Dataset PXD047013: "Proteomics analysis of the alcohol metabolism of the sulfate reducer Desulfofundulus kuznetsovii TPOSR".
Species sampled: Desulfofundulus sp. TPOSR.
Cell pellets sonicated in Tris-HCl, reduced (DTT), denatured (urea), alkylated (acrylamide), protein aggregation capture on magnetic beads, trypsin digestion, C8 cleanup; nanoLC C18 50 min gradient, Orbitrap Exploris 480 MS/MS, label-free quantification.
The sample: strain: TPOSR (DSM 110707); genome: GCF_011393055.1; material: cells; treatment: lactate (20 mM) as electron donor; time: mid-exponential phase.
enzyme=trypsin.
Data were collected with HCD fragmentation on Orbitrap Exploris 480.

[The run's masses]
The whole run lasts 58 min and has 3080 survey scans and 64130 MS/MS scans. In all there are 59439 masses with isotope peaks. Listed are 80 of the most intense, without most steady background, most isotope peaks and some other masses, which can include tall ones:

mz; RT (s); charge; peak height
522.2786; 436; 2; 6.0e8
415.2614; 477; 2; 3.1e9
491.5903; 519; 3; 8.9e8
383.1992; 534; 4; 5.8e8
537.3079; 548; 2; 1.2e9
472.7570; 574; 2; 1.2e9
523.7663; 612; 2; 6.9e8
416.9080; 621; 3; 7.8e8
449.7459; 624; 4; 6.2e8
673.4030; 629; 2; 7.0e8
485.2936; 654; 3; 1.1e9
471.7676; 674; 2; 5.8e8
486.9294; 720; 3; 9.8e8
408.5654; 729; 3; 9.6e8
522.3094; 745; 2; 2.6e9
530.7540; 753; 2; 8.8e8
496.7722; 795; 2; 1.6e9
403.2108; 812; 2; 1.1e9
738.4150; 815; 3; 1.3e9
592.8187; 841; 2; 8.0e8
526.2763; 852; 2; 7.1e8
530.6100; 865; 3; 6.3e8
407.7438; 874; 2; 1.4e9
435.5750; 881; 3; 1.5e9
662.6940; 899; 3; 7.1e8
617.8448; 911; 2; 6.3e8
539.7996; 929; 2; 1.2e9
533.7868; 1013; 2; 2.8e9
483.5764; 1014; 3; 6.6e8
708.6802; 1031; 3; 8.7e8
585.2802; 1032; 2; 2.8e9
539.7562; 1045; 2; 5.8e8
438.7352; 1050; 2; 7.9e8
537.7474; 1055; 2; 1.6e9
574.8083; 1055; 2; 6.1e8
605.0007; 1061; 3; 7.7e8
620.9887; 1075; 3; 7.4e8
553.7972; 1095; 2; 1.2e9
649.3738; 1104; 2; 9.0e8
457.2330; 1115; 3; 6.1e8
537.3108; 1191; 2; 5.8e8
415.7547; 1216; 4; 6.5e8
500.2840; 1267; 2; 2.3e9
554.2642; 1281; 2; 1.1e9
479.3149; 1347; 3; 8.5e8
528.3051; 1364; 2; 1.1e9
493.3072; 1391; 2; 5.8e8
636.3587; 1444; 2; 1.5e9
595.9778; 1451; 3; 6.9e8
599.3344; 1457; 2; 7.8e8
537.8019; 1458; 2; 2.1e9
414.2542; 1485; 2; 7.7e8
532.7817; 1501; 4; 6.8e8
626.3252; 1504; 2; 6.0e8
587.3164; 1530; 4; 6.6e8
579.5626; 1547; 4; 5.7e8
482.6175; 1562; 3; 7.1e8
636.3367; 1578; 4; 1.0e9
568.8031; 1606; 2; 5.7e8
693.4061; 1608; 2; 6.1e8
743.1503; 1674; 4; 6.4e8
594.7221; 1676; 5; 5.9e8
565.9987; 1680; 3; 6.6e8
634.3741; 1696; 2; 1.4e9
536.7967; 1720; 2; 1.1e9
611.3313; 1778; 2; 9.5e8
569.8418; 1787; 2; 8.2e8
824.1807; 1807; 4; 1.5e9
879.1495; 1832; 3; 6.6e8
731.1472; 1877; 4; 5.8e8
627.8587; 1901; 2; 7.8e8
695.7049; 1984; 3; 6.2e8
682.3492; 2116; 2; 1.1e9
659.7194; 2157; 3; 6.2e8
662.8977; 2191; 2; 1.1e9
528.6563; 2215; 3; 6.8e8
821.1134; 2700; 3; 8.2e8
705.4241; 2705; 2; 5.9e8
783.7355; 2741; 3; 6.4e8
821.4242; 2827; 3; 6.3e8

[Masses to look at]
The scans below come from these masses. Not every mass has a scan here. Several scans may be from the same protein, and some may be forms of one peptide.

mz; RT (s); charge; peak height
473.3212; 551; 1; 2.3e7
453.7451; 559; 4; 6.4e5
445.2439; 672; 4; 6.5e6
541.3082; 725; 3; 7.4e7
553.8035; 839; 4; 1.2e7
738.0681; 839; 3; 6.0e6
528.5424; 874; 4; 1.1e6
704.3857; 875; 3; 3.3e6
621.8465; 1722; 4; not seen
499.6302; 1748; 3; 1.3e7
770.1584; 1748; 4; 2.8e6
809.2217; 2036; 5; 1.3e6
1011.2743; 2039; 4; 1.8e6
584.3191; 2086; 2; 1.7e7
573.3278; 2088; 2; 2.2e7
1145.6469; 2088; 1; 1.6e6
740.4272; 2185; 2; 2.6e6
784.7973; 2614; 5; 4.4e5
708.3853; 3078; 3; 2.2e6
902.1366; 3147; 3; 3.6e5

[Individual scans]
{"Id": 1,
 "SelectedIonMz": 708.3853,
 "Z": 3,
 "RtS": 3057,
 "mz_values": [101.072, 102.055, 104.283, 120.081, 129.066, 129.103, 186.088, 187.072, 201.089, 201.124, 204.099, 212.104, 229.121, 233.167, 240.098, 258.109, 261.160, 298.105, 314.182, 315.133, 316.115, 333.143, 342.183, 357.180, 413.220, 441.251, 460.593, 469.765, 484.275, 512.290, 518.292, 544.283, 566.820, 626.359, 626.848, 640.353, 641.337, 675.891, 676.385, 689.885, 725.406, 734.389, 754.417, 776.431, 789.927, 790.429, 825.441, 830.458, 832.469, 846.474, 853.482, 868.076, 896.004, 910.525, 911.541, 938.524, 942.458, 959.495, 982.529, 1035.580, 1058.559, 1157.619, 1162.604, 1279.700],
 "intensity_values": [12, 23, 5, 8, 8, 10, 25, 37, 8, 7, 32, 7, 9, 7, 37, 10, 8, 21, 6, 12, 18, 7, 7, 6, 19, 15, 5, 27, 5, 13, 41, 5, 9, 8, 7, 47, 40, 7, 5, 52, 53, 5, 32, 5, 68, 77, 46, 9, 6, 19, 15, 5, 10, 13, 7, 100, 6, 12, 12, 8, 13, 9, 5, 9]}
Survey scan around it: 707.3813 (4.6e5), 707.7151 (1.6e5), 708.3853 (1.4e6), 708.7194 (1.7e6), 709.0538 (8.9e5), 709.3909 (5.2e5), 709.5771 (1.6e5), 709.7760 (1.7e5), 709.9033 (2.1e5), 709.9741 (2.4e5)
Leading candidate: IHRAAFELPPFVAELVEQG
Confidence: 0.99
Runners-up: nothing close
Fragment assignments: 204.099 y2, 333.143 y3, 825.441 b7, 413.220 b7^2+, 938.524 b8, 469.765 b8^2+, 1035.580 b9, 518.292 b9^2+, 566.820 b10^2+, 1279.700 b11, 640.353 b11^2+, 689.885 b12^2+, 725.406 b13^2+, 789.927 b14^2+, 846.474 b15^2+, 896.004 b16^2+, 186.088 y2-18, 187.072 y2-17, 315.133 y3-18, 316.115 y3-17, 910.525 a8, 201.089 internal AE, 201.124 internal VE-28, 229.121 internal VE, 240.098 internal EQ-18, 258.109 internal EQ, 342.183 internal PPF, 357.180 internal VEQ, 441.251 internal PPFV, 512.290 internal PPFVA, 101.072 Imm-Q, 102.055 Imm-E, 120.081 Imm-F, 790.429 b14^2+ 13C

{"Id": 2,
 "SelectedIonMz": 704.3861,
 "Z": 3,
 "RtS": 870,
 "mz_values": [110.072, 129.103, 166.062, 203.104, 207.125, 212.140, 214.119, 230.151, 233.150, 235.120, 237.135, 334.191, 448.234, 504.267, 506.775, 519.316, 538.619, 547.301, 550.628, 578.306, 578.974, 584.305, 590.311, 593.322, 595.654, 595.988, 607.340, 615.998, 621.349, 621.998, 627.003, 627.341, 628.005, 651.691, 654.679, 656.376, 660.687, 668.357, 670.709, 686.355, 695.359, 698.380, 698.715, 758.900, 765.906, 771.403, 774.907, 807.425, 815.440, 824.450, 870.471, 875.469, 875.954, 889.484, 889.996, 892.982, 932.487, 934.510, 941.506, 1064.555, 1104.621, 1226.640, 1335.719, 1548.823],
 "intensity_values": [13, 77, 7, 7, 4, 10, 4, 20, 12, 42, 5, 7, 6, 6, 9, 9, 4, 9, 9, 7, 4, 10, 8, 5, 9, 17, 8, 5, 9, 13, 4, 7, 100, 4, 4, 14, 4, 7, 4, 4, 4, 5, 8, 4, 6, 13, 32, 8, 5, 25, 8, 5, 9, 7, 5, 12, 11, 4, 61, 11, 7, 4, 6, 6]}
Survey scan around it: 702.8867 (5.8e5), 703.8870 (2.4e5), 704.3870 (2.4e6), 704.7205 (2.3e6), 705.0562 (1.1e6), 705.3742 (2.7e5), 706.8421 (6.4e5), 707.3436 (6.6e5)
Leading candidate: TKPHVNVGTIGHVDHGKTTL
Confidence: 0.99
Runners-up: nothing close
Fragment assignments: 233.150 y2, 519.316 y5, 656.376 y6, 771.403 y7, 870.471 y8, 504.267 y9^2+, 1064.555 y10, 1335.719 y13, 668.357 y13^2+, 1548.823 y15, 774.907 y15^2+, 824.450 y16^2+, 892.982 y17^2+, 595.654 y17^3+, 941.506 y18^2+, 628.005 y18^3+, 230.151 b2, 934.510 b9, 1104.621 b11, 621.349 b12^2+, 889.484 b17^2+, 765.906 y15-18^2+, 212.140 b2-18, 698.380 parent-18^3+, 698.715 parent-17^3+, 203.104 internal TT, 207.125 internal PH-28, 214.119 internal VN, 235.120 internal PH, 237.135 internal HV, 334.191 internal PHV, 448.234 internal PHVN, 547.301 internal PHVNV, 110.072 Imm-H, 595.988 y17^3+ 13C

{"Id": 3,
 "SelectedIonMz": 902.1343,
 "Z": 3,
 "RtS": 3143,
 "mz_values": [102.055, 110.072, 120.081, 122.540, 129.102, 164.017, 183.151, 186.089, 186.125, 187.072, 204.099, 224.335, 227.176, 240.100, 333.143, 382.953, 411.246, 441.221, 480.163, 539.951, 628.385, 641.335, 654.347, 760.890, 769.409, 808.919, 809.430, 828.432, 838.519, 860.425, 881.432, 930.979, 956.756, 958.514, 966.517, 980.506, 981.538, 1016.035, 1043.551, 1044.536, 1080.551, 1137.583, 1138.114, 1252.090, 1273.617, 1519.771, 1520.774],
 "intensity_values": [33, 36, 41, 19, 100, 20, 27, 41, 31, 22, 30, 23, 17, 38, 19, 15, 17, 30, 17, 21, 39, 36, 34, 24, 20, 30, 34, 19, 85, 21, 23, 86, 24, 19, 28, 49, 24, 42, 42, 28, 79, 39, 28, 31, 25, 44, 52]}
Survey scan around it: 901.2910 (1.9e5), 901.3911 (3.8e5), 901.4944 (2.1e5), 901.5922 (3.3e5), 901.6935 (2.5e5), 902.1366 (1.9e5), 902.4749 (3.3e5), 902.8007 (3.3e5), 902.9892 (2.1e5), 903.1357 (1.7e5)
Against scan 1, the neutral mass is about 581.25 Da heavier. Recurring here: that scan's y2 and y3. Moved by the same mass, divided by the ion's charge: scan 1's b8 to 1519.771 (b13 here), b9^2+ to 808.919 (b14^2+ here), b11^2+ to 930.979 (b16^2+ here), b12^2+ to 980.506 (b17^2+ here), b13^2+ to 1016.035 (b18^2+ here).
Leading candidate: YYSPAIHRAAFELPPFVAELVEQG
Confidence: 0.90
Runners-up: nothing close
Fragment assignments: 204.099 y2, 333.143 y3, 1519.771 b13, 808.919 b14^2+, 930.979 b16^2+, 980.506 b17^2+, 1016.035 b18^2+, 1080.551 b19^2+, 186.089 y2-18, 187.072 y2-17, 641.335 internal PPFVAE, 102.055 Imm-E, 110.072 Imm-H, 120.081 Imm-F, 1520.774 b13 13C

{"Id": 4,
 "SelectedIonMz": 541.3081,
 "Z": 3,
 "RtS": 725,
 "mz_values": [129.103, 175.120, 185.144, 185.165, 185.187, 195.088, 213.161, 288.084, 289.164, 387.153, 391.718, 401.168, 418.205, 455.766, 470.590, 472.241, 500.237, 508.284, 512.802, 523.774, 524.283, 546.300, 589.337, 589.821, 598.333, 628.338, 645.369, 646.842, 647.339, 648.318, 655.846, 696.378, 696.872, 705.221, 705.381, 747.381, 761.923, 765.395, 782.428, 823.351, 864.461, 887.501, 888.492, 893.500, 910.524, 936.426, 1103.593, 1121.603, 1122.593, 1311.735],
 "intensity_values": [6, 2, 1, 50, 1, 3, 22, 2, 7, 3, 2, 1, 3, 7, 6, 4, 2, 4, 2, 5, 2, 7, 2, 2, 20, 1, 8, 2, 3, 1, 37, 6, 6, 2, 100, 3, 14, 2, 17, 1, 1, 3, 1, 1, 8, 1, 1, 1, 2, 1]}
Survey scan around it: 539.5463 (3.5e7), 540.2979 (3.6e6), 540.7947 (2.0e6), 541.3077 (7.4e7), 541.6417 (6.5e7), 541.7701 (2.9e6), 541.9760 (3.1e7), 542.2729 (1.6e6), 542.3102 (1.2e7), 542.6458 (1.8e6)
Leading candidate: VIVDDGIKHVKENR
Confidence: 0.99
Runners-up: nothing close
Fragment assignments: 175.120 y1, 289.164 y2, 418.205 y3, 546.300 y4, 645.369 y5, 782.428 y6, 391.718 y6^2+, 910.524 y7, 455.766 y7^2+, 598.333 y10^2+, 655.846 y11^2+, 705.381 y12^2+, 470.590 y12^3+, 761.923 y13^2+, 508.284 y13^3+, 213.161 b2, 628.338 y5-17, 893.500 y7-17, 589.821 y10-17^2+, 646.842 y11-18^2+, 647.339 y11-17^2+, 696.378 y12-18^2+, 696.872 y12-17^2+, 185.165 a2, 288.084 internal DDG, 387.153 internal VDDG, 401.168 internal DDGI

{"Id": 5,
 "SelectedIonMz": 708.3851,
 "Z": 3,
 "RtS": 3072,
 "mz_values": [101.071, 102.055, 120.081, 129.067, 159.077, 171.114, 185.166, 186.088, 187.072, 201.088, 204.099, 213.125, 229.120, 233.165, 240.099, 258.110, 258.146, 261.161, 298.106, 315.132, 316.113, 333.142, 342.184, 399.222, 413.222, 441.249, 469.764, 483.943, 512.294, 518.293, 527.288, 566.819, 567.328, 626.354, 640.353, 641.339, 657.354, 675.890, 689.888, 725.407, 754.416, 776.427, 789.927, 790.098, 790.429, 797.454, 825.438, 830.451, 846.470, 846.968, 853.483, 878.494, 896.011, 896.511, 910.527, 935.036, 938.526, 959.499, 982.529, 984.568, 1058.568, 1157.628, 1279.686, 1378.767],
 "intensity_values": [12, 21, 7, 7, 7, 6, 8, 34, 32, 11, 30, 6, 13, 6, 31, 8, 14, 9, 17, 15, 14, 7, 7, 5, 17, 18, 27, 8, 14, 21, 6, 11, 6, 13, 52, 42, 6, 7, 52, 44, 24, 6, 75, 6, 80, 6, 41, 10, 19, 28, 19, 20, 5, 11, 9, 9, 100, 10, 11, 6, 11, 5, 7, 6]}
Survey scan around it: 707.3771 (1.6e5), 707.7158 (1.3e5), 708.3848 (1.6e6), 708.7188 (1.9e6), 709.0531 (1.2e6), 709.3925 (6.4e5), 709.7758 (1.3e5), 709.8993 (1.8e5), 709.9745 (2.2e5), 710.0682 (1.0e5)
The same precursor as scan 1 and at about the same time. The peaks in common include that scan's b11^2+, b12^2+, b13^2+, b14^2+, b15^2+, b16^2+, y2 and y3.
Leading candidate: IHRAAFELPPFVAELVEQG
Confidence: 0.99
Runners-up: nothing close
Fragment assignments: 204.099 y2, 333.142 y3, 825.438 b7, 413.222 b7^2+, 938.526 b8, 469.764 b8^2+, 518.293 b9^2+, 566.819 b10^2+, 1279.686 b11, 640.353 b11^2+, 1378.767 b12, 689.888 b12^2+, 725.407 b13^2+, 789.927 b14^2+, 846.470 b15^2+, 896.011 b16^2+, 186.088 y2-18, 187.072 y2-17, 315.132 y3-18, 316.113 y3-17, 527.288 y5-18, 910.527 a8, 171.114 internal VA, 201.088 internal AE, 229.120 internal VE, 240.099 internal EQ-18, 258.110 internal EQ, 342.184 internal PPF, 441.249 internal PPFV, 101.071 Imm-Q, 102.055 Imm-E, 120.081 Imm-F, 790.429 b14^2+ 13C, 846.968 b15^2+ 13C, 896.511 b16^2+ 13C

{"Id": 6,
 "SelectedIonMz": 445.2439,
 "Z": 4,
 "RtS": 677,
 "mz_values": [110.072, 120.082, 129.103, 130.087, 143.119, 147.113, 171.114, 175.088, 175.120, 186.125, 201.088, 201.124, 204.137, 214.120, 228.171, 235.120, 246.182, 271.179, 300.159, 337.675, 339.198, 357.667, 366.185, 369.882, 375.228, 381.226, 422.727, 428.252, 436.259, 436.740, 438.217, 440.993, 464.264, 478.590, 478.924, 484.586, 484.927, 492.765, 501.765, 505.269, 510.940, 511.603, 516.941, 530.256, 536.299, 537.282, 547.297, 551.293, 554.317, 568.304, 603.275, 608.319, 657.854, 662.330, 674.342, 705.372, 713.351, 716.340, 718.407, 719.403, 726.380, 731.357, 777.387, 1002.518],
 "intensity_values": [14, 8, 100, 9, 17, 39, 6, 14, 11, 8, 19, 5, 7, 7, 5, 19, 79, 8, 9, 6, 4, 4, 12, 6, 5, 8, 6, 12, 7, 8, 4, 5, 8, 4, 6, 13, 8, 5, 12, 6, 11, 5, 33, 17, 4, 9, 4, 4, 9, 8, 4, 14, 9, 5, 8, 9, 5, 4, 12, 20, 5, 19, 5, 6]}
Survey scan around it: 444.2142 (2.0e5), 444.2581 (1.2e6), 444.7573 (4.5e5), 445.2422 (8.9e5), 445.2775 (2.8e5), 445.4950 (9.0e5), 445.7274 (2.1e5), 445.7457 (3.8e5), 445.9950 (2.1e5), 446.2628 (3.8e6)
Compared with scan 2, the neutral mass is about 333.19 Da lighter. Moved by the same mass, divided by the ion's charge: scan 2's y7 to 438.217 (y4 here), y8 to 537.282 (y5 here), y9^2+ to 337.675 (y6^2+ here), y10 to 731.357 (y7 here), y13 to 1002.518 (y10 here).
Leading candidate: TKPHVNVGTIGHVD[Dehydrated]HGK
Confidence: 0.85
Runners-up: something unlisted (prob. 0.15)
Fragment assignments: 147.113 y1, 204.137 y2, 438.217 y4, 537.282 y5, 674.342 y6, 337.675 y6^2+, 731.357 y7, 366.185 y7^2+, 422.727 y8^2+, 1002.518 y10, 501.765 y10^2+, 551.293 y11^2+, 608.319 y12^2+, 657.854 y13^2+, 726.380 y14^2+, 484.586 y14^3+, 516.941 y15^3+, 464.264 b4, 339.198 b6^2+, 129.103 y1-18, 130.087 y1-17, 186.125 y2-18, 713.351 y7-18, 357.667 y7-17^2+, 492.765 y10-18^2+, 440.993 parent-17^4+, 110.072 Imm-H

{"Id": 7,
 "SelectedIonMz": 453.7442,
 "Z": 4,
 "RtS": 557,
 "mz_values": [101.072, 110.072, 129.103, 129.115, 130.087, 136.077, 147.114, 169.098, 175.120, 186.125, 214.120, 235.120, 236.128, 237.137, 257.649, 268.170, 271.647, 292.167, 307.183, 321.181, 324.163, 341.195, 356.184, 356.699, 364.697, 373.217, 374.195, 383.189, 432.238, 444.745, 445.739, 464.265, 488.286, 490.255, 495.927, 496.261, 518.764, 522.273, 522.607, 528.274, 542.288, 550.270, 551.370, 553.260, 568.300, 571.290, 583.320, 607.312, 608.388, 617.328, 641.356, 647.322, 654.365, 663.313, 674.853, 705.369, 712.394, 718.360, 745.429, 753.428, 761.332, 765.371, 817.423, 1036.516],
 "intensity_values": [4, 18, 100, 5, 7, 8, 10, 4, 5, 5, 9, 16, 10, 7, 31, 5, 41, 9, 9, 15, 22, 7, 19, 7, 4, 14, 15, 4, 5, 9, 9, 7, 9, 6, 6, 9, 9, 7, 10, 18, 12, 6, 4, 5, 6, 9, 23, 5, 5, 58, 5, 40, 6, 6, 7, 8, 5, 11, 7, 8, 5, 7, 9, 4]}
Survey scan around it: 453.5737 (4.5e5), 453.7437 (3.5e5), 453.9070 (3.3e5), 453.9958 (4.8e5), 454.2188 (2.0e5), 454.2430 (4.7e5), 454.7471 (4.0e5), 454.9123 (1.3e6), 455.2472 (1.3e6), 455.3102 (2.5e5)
Leading candidate: TKPHVNVGTIGH[Oxidation]VDHGK
Confidence: 0.35
Runners-up: TKPHVNVGTIGHVDH[Oxidation]GK (prob. 0.25); something unlisted (prob. 0.40)
Positional isomers that this scan does not fully resolve.
Fragment assignments under the best match: 147.114 y1, 341.195 y3, 765.371 y7, 383.189 y7^2+, 490.255 y9^2+, 1036.516 y10, 518.764 y10^2+, 568.300 y11^2+, 674.853 y13^2+, 495.927 y14^3+, 528.274 y15^3+, 464.265 b4, 129.103 y1-18, 130.087 y1-17, 186.125 y2-18, 110.072 Imm-H, 496.261 y14^3+ 13C

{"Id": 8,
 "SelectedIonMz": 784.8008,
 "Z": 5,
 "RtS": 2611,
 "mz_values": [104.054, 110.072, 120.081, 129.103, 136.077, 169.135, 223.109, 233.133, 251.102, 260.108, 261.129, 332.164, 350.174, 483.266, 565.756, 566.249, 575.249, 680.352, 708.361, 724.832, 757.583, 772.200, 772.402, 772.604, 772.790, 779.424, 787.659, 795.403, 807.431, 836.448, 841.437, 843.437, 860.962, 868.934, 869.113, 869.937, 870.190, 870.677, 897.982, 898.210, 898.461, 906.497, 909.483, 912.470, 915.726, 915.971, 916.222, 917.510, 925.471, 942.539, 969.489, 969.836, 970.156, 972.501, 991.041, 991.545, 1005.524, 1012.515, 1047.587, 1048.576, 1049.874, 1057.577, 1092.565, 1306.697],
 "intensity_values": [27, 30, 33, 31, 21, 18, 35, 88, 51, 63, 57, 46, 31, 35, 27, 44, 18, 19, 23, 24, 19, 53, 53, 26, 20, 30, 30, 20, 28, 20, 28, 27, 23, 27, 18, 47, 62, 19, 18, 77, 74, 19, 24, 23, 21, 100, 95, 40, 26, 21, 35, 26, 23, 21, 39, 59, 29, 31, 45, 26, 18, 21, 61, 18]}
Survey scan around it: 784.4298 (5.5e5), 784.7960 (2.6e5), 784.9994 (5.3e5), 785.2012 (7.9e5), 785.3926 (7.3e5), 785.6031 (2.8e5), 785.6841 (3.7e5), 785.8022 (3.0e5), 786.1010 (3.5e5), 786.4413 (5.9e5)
Leading candidate: M[Oxidation]LALDDVIQTTVKDEFVYHEMIAHVGLNTHPNPR
Confidence: 0.60
Runners-up: something unlisted (prob. 0.40)
Fragment assignments: 483.266 y4, 1005.524 y9, 843.437 y15^2+, 261.129 b2, 332.164 b3, 972.501 b25^3+, 233.133 a2, 104.054 Imm-M, 110.072 Imm-H, 120.081 Imm-F, 136.077 Imm-Y

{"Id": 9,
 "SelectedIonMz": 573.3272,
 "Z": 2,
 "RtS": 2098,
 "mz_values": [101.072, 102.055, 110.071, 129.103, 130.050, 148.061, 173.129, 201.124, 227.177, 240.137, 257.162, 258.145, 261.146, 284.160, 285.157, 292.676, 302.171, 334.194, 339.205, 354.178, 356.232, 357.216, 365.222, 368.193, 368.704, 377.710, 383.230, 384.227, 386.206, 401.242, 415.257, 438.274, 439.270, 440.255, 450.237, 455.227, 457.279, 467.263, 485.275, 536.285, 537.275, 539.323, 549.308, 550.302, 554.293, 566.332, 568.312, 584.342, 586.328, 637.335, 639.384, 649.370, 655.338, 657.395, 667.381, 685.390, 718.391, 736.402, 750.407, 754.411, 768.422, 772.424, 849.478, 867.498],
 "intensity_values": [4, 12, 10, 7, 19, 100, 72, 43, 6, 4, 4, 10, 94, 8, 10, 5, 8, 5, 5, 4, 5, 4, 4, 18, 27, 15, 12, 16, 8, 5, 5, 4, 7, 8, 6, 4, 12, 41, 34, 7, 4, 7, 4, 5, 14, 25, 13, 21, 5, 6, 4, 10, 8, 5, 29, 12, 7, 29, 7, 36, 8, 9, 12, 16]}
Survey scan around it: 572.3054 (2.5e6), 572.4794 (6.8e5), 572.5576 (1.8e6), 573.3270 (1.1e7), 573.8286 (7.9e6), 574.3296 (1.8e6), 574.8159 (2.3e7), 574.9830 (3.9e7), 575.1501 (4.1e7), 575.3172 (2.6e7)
Leading candidate: TVGAGVVTSIIE
Confidence: 0.99
Runners-up: nothing close
Fragment assignments: 148.061 y1, 261.146 y2, 201.124 b2, 258.145 b3, 386.206 b5, 485.275 b6, 584.342 b7, 685.390 b8, 772.424 b9, 130.050 y1-18, 240.137 b3-18, 368.193 b5-18, 467.263 b6-18, 566.332 b7-18, 667.381 b8-18, 754.411 b9-18, 867.498 b10-18, 173.129 a2, 457.279 a6, 657.395 a8, 227.177 internal II, 284.160 internal TSI-18, 285.157 internal VGAG, 302.171 internal TSI, 357.216 internal GVVT, 401.242 internal VTSI, 415.257 internal TSII, 102.055 Imm-E

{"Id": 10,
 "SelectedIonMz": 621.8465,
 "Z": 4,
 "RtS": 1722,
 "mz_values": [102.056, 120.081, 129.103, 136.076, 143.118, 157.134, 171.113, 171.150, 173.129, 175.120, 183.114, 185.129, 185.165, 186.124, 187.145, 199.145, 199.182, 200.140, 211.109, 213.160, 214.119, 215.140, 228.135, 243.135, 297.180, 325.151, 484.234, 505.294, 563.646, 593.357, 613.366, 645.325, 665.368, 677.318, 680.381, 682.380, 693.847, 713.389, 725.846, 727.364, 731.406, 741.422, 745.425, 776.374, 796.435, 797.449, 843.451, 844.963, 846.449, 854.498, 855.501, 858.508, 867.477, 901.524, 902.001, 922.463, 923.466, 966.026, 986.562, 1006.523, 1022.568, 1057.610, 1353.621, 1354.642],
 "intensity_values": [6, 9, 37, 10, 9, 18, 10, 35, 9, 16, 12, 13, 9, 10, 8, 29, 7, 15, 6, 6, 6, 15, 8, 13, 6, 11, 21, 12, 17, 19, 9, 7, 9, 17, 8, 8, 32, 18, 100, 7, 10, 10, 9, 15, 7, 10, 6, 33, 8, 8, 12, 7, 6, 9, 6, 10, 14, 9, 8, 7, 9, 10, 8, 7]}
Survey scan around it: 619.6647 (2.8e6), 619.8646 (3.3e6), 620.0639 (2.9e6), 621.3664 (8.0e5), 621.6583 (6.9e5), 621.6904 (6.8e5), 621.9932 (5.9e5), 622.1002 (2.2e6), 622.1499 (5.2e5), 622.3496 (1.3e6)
Leading candidate: QVNVLELPDLKTKYYSPAIHR
Confidence: 0.99
Runners-up: nothing close
Fragment assignments: 175.120 y1, 593.357 y5, 297.180 y5^2+, 680.381 y6, 843.451 y7, 1006.523 y8, 682.380 y11^2+, 796.435 y13^2+, 844.963 y14^2+, 563.646 y14^3+, 966.026 y16^2+, 1022.568 y17^2+, 228.135 b2, 211.109 b2-17, 325.151 b3-17, 665.368 b6-18, 200.140 a2, 102.056 Imm-E, 136.076 Imm-Y

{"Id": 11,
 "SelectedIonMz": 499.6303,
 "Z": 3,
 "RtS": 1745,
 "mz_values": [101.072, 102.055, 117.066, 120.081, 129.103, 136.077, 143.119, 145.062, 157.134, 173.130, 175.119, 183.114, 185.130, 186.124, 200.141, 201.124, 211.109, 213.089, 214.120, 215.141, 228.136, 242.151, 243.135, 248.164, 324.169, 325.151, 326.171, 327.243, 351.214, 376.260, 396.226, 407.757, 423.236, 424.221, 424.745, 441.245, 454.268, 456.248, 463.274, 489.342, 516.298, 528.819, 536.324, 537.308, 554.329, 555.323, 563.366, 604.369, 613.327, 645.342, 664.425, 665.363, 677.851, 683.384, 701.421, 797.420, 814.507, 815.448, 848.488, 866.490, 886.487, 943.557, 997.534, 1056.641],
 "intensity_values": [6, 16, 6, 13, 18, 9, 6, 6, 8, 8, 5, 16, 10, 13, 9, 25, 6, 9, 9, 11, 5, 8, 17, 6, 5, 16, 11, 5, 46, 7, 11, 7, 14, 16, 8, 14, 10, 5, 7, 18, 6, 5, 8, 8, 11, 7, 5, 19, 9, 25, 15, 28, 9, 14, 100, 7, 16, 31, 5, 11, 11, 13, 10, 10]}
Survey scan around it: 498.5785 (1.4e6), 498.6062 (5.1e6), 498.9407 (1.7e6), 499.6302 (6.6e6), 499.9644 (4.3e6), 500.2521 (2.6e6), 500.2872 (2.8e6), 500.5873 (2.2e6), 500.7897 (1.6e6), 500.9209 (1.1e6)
Against scan 10, this peptide measures about 987.49 Da lighter. Recurring here: scan 10's b2. Moved by the same mass, divided by the ion's charge: that scan's y14^2+ to 351.214 (y6^2+ here), y17^2+ to 528.819 (y9^2+ here).
Leading candidate: QVNVLELPDLKTK
Confidence: 0.99
Runners-up: nothing close
Fragment assignments: 248.164 y2, 376.260 y3, 489.342 y4, 604.369 y5, 701.421 y6, 351.214 y6^2+, 814.507 y7, 407.757 y7^2+, 943.557 y8, 1056.641 y9, 528.819 y9^2+, 228.136 b2, 441.245 b4, 554.329 b5, 683.384 b6, 129.103 y1-18, 463.274 y8-18^2+, 211.109 b2-17, 324.169 b3-18, 325.151 b3-17, 423.236 b4-18, 424.221 b4-17, 536.324 b5-18, 537.308 b5-17, 665.363 b6-18, 101.072 a1, 200.141 a2, 186.124 internal VN-28, 213.089 internal PD, 214.120 internal VN, 215.141 internal LE-28, 243.135 internal LE, 326.171 internal LPD, 454.268 internal PDLK, 456.248 internal NVLE, 102.055 Imm-E

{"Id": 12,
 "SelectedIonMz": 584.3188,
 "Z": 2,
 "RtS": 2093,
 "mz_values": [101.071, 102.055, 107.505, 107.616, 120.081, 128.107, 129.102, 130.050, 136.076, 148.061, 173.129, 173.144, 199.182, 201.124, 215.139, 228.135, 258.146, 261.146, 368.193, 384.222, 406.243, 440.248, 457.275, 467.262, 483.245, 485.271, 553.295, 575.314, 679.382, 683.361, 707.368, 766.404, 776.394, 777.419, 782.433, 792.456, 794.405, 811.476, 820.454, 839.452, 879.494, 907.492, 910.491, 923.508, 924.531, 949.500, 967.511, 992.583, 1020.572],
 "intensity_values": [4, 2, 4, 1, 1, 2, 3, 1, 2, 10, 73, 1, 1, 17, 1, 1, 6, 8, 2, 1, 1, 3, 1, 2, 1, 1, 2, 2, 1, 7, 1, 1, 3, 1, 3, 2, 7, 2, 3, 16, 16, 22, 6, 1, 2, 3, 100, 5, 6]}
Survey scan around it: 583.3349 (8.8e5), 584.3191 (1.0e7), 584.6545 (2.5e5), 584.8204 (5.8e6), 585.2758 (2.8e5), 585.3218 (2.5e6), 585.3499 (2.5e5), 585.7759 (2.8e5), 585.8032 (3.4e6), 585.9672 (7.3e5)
Leading candidate: unknown

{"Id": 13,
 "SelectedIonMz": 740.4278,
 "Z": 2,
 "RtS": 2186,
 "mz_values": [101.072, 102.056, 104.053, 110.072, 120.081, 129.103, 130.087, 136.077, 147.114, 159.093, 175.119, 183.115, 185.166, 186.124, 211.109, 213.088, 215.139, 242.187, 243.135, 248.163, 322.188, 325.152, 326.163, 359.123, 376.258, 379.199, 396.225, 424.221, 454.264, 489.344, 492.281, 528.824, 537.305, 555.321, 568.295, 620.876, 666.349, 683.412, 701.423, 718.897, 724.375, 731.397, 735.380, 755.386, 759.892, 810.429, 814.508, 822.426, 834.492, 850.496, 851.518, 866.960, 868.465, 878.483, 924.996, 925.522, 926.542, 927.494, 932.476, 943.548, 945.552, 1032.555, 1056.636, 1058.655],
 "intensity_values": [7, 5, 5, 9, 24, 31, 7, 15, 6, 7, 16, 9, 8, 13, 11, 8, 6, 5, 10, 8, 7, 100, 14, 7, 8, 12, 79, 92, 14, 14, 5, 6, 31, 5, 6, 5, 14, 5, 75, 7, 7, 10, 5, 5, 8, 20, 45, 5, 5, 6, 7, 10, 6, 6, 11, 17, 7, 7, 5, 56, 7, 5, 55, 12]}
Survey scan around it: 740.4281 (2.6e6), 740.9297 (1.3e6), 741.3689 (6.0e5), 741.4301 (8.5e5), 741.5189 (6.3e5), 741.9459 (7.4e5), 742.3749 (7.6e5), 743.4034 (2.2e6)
Against scan 11, the neutral mass is about 17.03 Da lighter. Shared peaks include scan 11's y2, y3, y4, y6, y7, y8, y9 and y9^2+. Shifted by that mass: scan 11's b2 to 211.109, b4 to 424.221, b5 to 537.305, b6 to 666.349.
Leading candidate: [Gln->pyro-Glu]-QVNVLELPDLKTK
Confidence: 0.99
Runners-up: nothing close
Fragment assignments: 147.114 y1, 248.163 y2, 376.258 y3, 489.344 y4, 701.423 y6, 814.508 y7, 943.548 y8, 1056.636 y9, 528.824 y9^2+, 211.109 b2, 325.152 b3, 424.221 b4, 537.305 b5, 666.349 b6, 129.103 y1-18, 130.087 y1-17, 683.412 y6-18, 183.115 a2, 396.225 a4, 213.088 internal PD, 215.139 internal LE-28, 242.187 internal LK, 243.135 internal LE, 101.072 Imm-Q, 102.056 Imm-E

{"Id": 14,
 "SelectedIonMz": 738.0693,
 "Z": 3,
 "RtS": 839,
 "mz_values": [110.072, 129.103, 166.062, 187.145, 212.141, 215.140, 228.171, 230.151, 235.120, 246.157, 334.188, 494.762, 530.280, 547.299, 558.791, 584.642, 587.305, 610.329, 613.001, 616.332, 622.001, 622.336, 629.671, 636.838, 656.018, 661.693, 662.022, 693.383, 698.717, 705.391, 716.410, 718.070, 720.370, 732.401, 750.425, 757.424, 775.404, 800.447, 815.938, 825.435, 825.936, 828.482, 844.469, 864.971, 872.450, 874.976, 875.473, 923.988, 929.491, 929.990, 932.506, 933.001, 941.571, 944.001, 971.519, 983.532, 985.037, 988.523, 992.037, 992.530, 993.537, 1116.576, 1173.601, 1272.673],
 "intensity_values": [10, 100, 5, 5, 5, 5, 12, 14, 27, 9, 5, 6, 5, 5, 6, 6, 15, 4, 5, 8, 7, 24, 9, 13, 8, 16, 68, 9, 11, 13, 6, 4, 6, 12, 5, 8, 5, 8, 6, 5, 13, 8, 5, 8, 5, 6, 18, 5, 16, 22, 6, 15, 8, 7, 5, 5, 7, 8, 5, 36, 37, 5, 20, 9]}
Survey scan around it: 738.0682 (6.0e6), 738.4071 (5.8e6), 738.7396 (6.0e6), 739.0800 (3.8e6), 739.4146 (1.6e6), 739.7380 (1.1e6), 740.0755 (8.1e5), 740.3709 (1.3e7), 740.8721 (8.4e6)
Against scan 2, this peptide measures about 101.05 Da heavier. The peaks in common include that scan's b2. Moved by the same mass, divided by the ion's charge: that scan's y6 to 757.424 (y7 here), y7 to 872.450 (y8 here), y8 to 971.519 (y9 here), y16^2+ to 874.976 (y17^2+ here), y18^2+ to 992.037 (y19^2+ here).
Leading candidate: TKPHVNVGTIGHVDHGKTTLT
Confidence: 0.90
Runners-up: nothing close
Fragment assignments: 757.424 y7, 872.450 y8, 971.519 y9, 874.976 y17^2+, 992.037 y19^2+, 661.693 y19^3+, 230.151 b2, 825.435 b16^2+, 215.140 y2-18, 212.141 b2-18, 732.401 parent-17^3+, 110.072 Imm-H

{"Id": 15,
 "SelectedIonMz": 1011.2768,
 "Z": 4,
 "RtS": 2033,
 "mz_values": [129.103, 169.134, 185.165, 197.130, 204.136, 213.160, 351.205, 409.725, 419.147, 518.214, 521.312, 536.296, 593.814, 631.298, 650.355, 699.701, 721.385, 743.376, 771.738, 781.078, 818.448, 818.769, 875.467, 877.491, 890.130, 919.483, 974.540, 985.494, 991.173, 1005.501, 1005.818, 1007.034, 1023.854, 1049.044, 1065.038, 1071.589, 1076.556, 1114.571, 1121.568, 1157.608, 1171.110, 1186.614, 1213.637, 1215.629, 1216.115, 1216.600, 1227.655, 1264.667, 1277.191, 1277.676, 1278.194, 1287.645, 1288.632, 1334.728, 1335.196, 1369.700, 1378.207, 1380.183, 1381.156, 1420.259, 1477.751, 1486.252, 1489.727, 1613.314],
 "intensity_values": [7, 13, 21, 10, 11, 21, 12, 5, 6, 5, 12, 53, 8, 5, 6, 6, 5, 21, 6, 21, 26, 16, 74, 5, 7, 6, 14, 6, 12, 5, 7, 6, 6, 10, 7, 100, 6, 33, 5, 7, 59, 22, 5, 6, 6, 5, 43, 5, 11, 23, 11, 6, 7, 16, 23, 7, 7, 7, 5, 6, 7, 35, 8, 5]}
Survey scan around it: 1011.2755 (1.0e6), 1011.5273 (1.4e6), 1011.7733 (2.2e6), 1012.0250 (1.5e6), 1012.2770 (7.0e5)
Leading candidate: VIVDDGIKHVKENRNTYDMIIVDSTDPVGPAEGLFGK
Confidence: 0.99
Runners-up: nothing close
Fragment assignments: 204.136 y2, 351.205 y3, 521.312 y5, 650.355 y6, 721.385 y7, 818.448 y8, 409.725 y8^2+, 875.467 y9, 974.540 y10, 1071.589 y11, 536.296 y11^2+, 1186.614 y12, 593.814 y12^2+, 1287.645 y13, 1489.727 y15, 213.160 b2, 1049.044 b18^2+, 699.701 b18^3+, 1114.571 b19^2+, 743.376 b19^3+, 1171.110 b20^2+, 781.078 b20^3+, 1227.655 b21^2+, 818.769 b21^3+, 1277.191 b22^2+, 890.130 b23^3+, 1378.207 b24^2+, 1486.252 b26^2+, 991.173 b26^3+, 129.103 y1-18, 1369.700 b24-17^2+, 1477.751 b26-17^2+, 185.165 a2, 1007.034 parent-17^4+, 169.134 internal PV-28, 197.130 internal PV, 419.147 internal DSTD

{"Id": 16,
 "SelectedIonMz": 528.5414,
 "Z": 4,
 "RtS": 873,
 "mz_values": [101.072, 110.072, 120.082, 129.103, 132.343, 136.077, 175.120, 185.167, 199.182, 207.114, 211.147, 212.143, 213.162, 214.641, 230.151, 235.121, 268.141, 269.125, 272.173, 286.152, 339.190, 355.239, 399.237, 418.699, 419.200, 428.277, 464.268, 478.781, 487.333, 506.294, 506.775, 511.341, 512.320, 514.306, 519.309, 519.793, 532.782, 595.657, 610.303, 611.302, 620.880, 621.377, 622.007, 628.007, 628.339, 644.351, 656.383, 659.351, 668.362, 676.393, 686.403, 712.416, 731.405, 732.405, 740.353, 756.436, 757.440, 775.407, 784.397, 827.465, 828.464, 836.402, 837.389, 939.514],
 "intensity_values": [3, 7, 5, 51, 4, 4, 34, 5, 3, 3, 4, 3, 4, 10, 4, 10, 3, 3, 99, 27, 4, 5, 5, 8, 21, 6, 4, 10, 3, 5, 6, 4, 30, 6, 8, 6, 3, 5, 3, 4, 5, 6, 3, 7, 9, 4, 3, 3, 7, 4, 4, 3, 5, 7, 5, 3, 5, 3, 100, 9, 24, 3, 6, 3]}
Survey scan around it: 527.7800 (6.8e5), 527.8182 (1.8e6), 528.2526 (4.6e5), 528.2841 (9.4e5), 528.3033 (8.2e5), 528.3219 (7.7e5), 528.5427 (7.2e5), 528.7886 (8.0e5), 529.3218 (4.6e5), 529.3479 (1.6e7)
The same neutral mass as scan 2, at another charge and at about the same time. Recurring here: that scan's b2, y5, y6, y13^2+, y17^3+ and y18^3+.
Leading candidate: TKPHVNVGTIGHVDHGKTTL
Confidence: 0.85
Runners-up: something unlisted (prob. 0.15)
Fragment assignments: 519.309 y5, 656.383 y6, 532.782 y10^2+, 668.362 y13^2+, 595.657 y17^3+, 628.007 y18^3+, 230.151 b2, 464.268 b4, 339.190 b6^2+, 659.351 y13-18^2+, 212.143 b2-18, 110.072 Imm-H, 628.339 y18^3+ 13C

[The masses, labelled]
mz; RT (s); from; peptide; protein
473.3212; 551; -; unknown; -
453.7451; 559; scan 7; TKPHVNVGTIGH[Oxidation]VDHGK (only a guess); tuf, if the peptide is right
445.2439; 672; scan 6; TKPHVNVGTIGHVD[Dehydrated]HGK; tuf
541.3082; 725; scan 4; VIVDDGIKHVKENR; speE
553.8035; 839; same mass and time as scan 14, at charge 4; TKPHVNVGTIGHVDHGKTTLT; tuf
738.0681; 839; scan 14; TKPHVNVGTIGHVDHGKTTLT; tuf
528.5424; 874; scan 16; TKPHVNVGTIGHVDHGKTTL; tuf
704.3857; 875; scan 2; TKPHVNVGTIGHVDHGKTTL; tuf
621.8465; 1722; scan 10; QVNVLELPDLKTKYYSPAIHR; speE
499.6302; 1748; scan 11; QVNVLELPDLKTK; speE
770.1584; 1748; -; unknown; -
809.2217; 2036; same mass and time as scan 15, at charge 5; VIVDDGIKHVKENRNTYDMIIVDSTDPVGPAEGLFGK; speE
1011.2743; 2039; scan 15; VIVDDGIKHVKENRNTYDMIIVDSTDPVGPAEGLFGK; speE
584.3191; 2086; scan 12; unknown; -
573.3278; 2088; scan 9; TVGAGVVTSIIE; a variant or close relative of tuf
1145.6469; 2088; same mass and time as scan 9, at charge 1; TVGAGVVTSIIE; a variant or close relative of tuf
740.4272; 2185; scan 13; [Gln->pyro-Glu]-QVNVLELPDLKTK; speE
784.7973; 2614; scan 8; M[Oxidation]LALDDVIQTTVKDEFVYHEMIAHVGLNTHPNPR (uncertain); speE, if the peptide is right
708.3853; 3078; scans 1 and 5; IHRAAFELPPFVAELVEQG; speE
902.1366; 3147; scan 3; YYSPAIHRAAFELPPFVAELVEQG; speE

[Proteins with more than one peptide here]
- Scans 1, 3, 4, 5, 10, 11, 13 and 15: 6 peptides of Polyamine aminopropyltransferase (speE, A0A1M6L4E5, Desulfofundulus thermosubterraneus). These scans cover residues 133-169 and 241-277 of its 277 residues. Scan 8 may belong here too.
- Scans 2, 6, 9, 14 and 16: 4 peptides of Elongation factor Tu (tuf, A0A1M6M036, Desulfofundulus thermosubterraneus) or of its close relatives. Scan 7 may belong here too.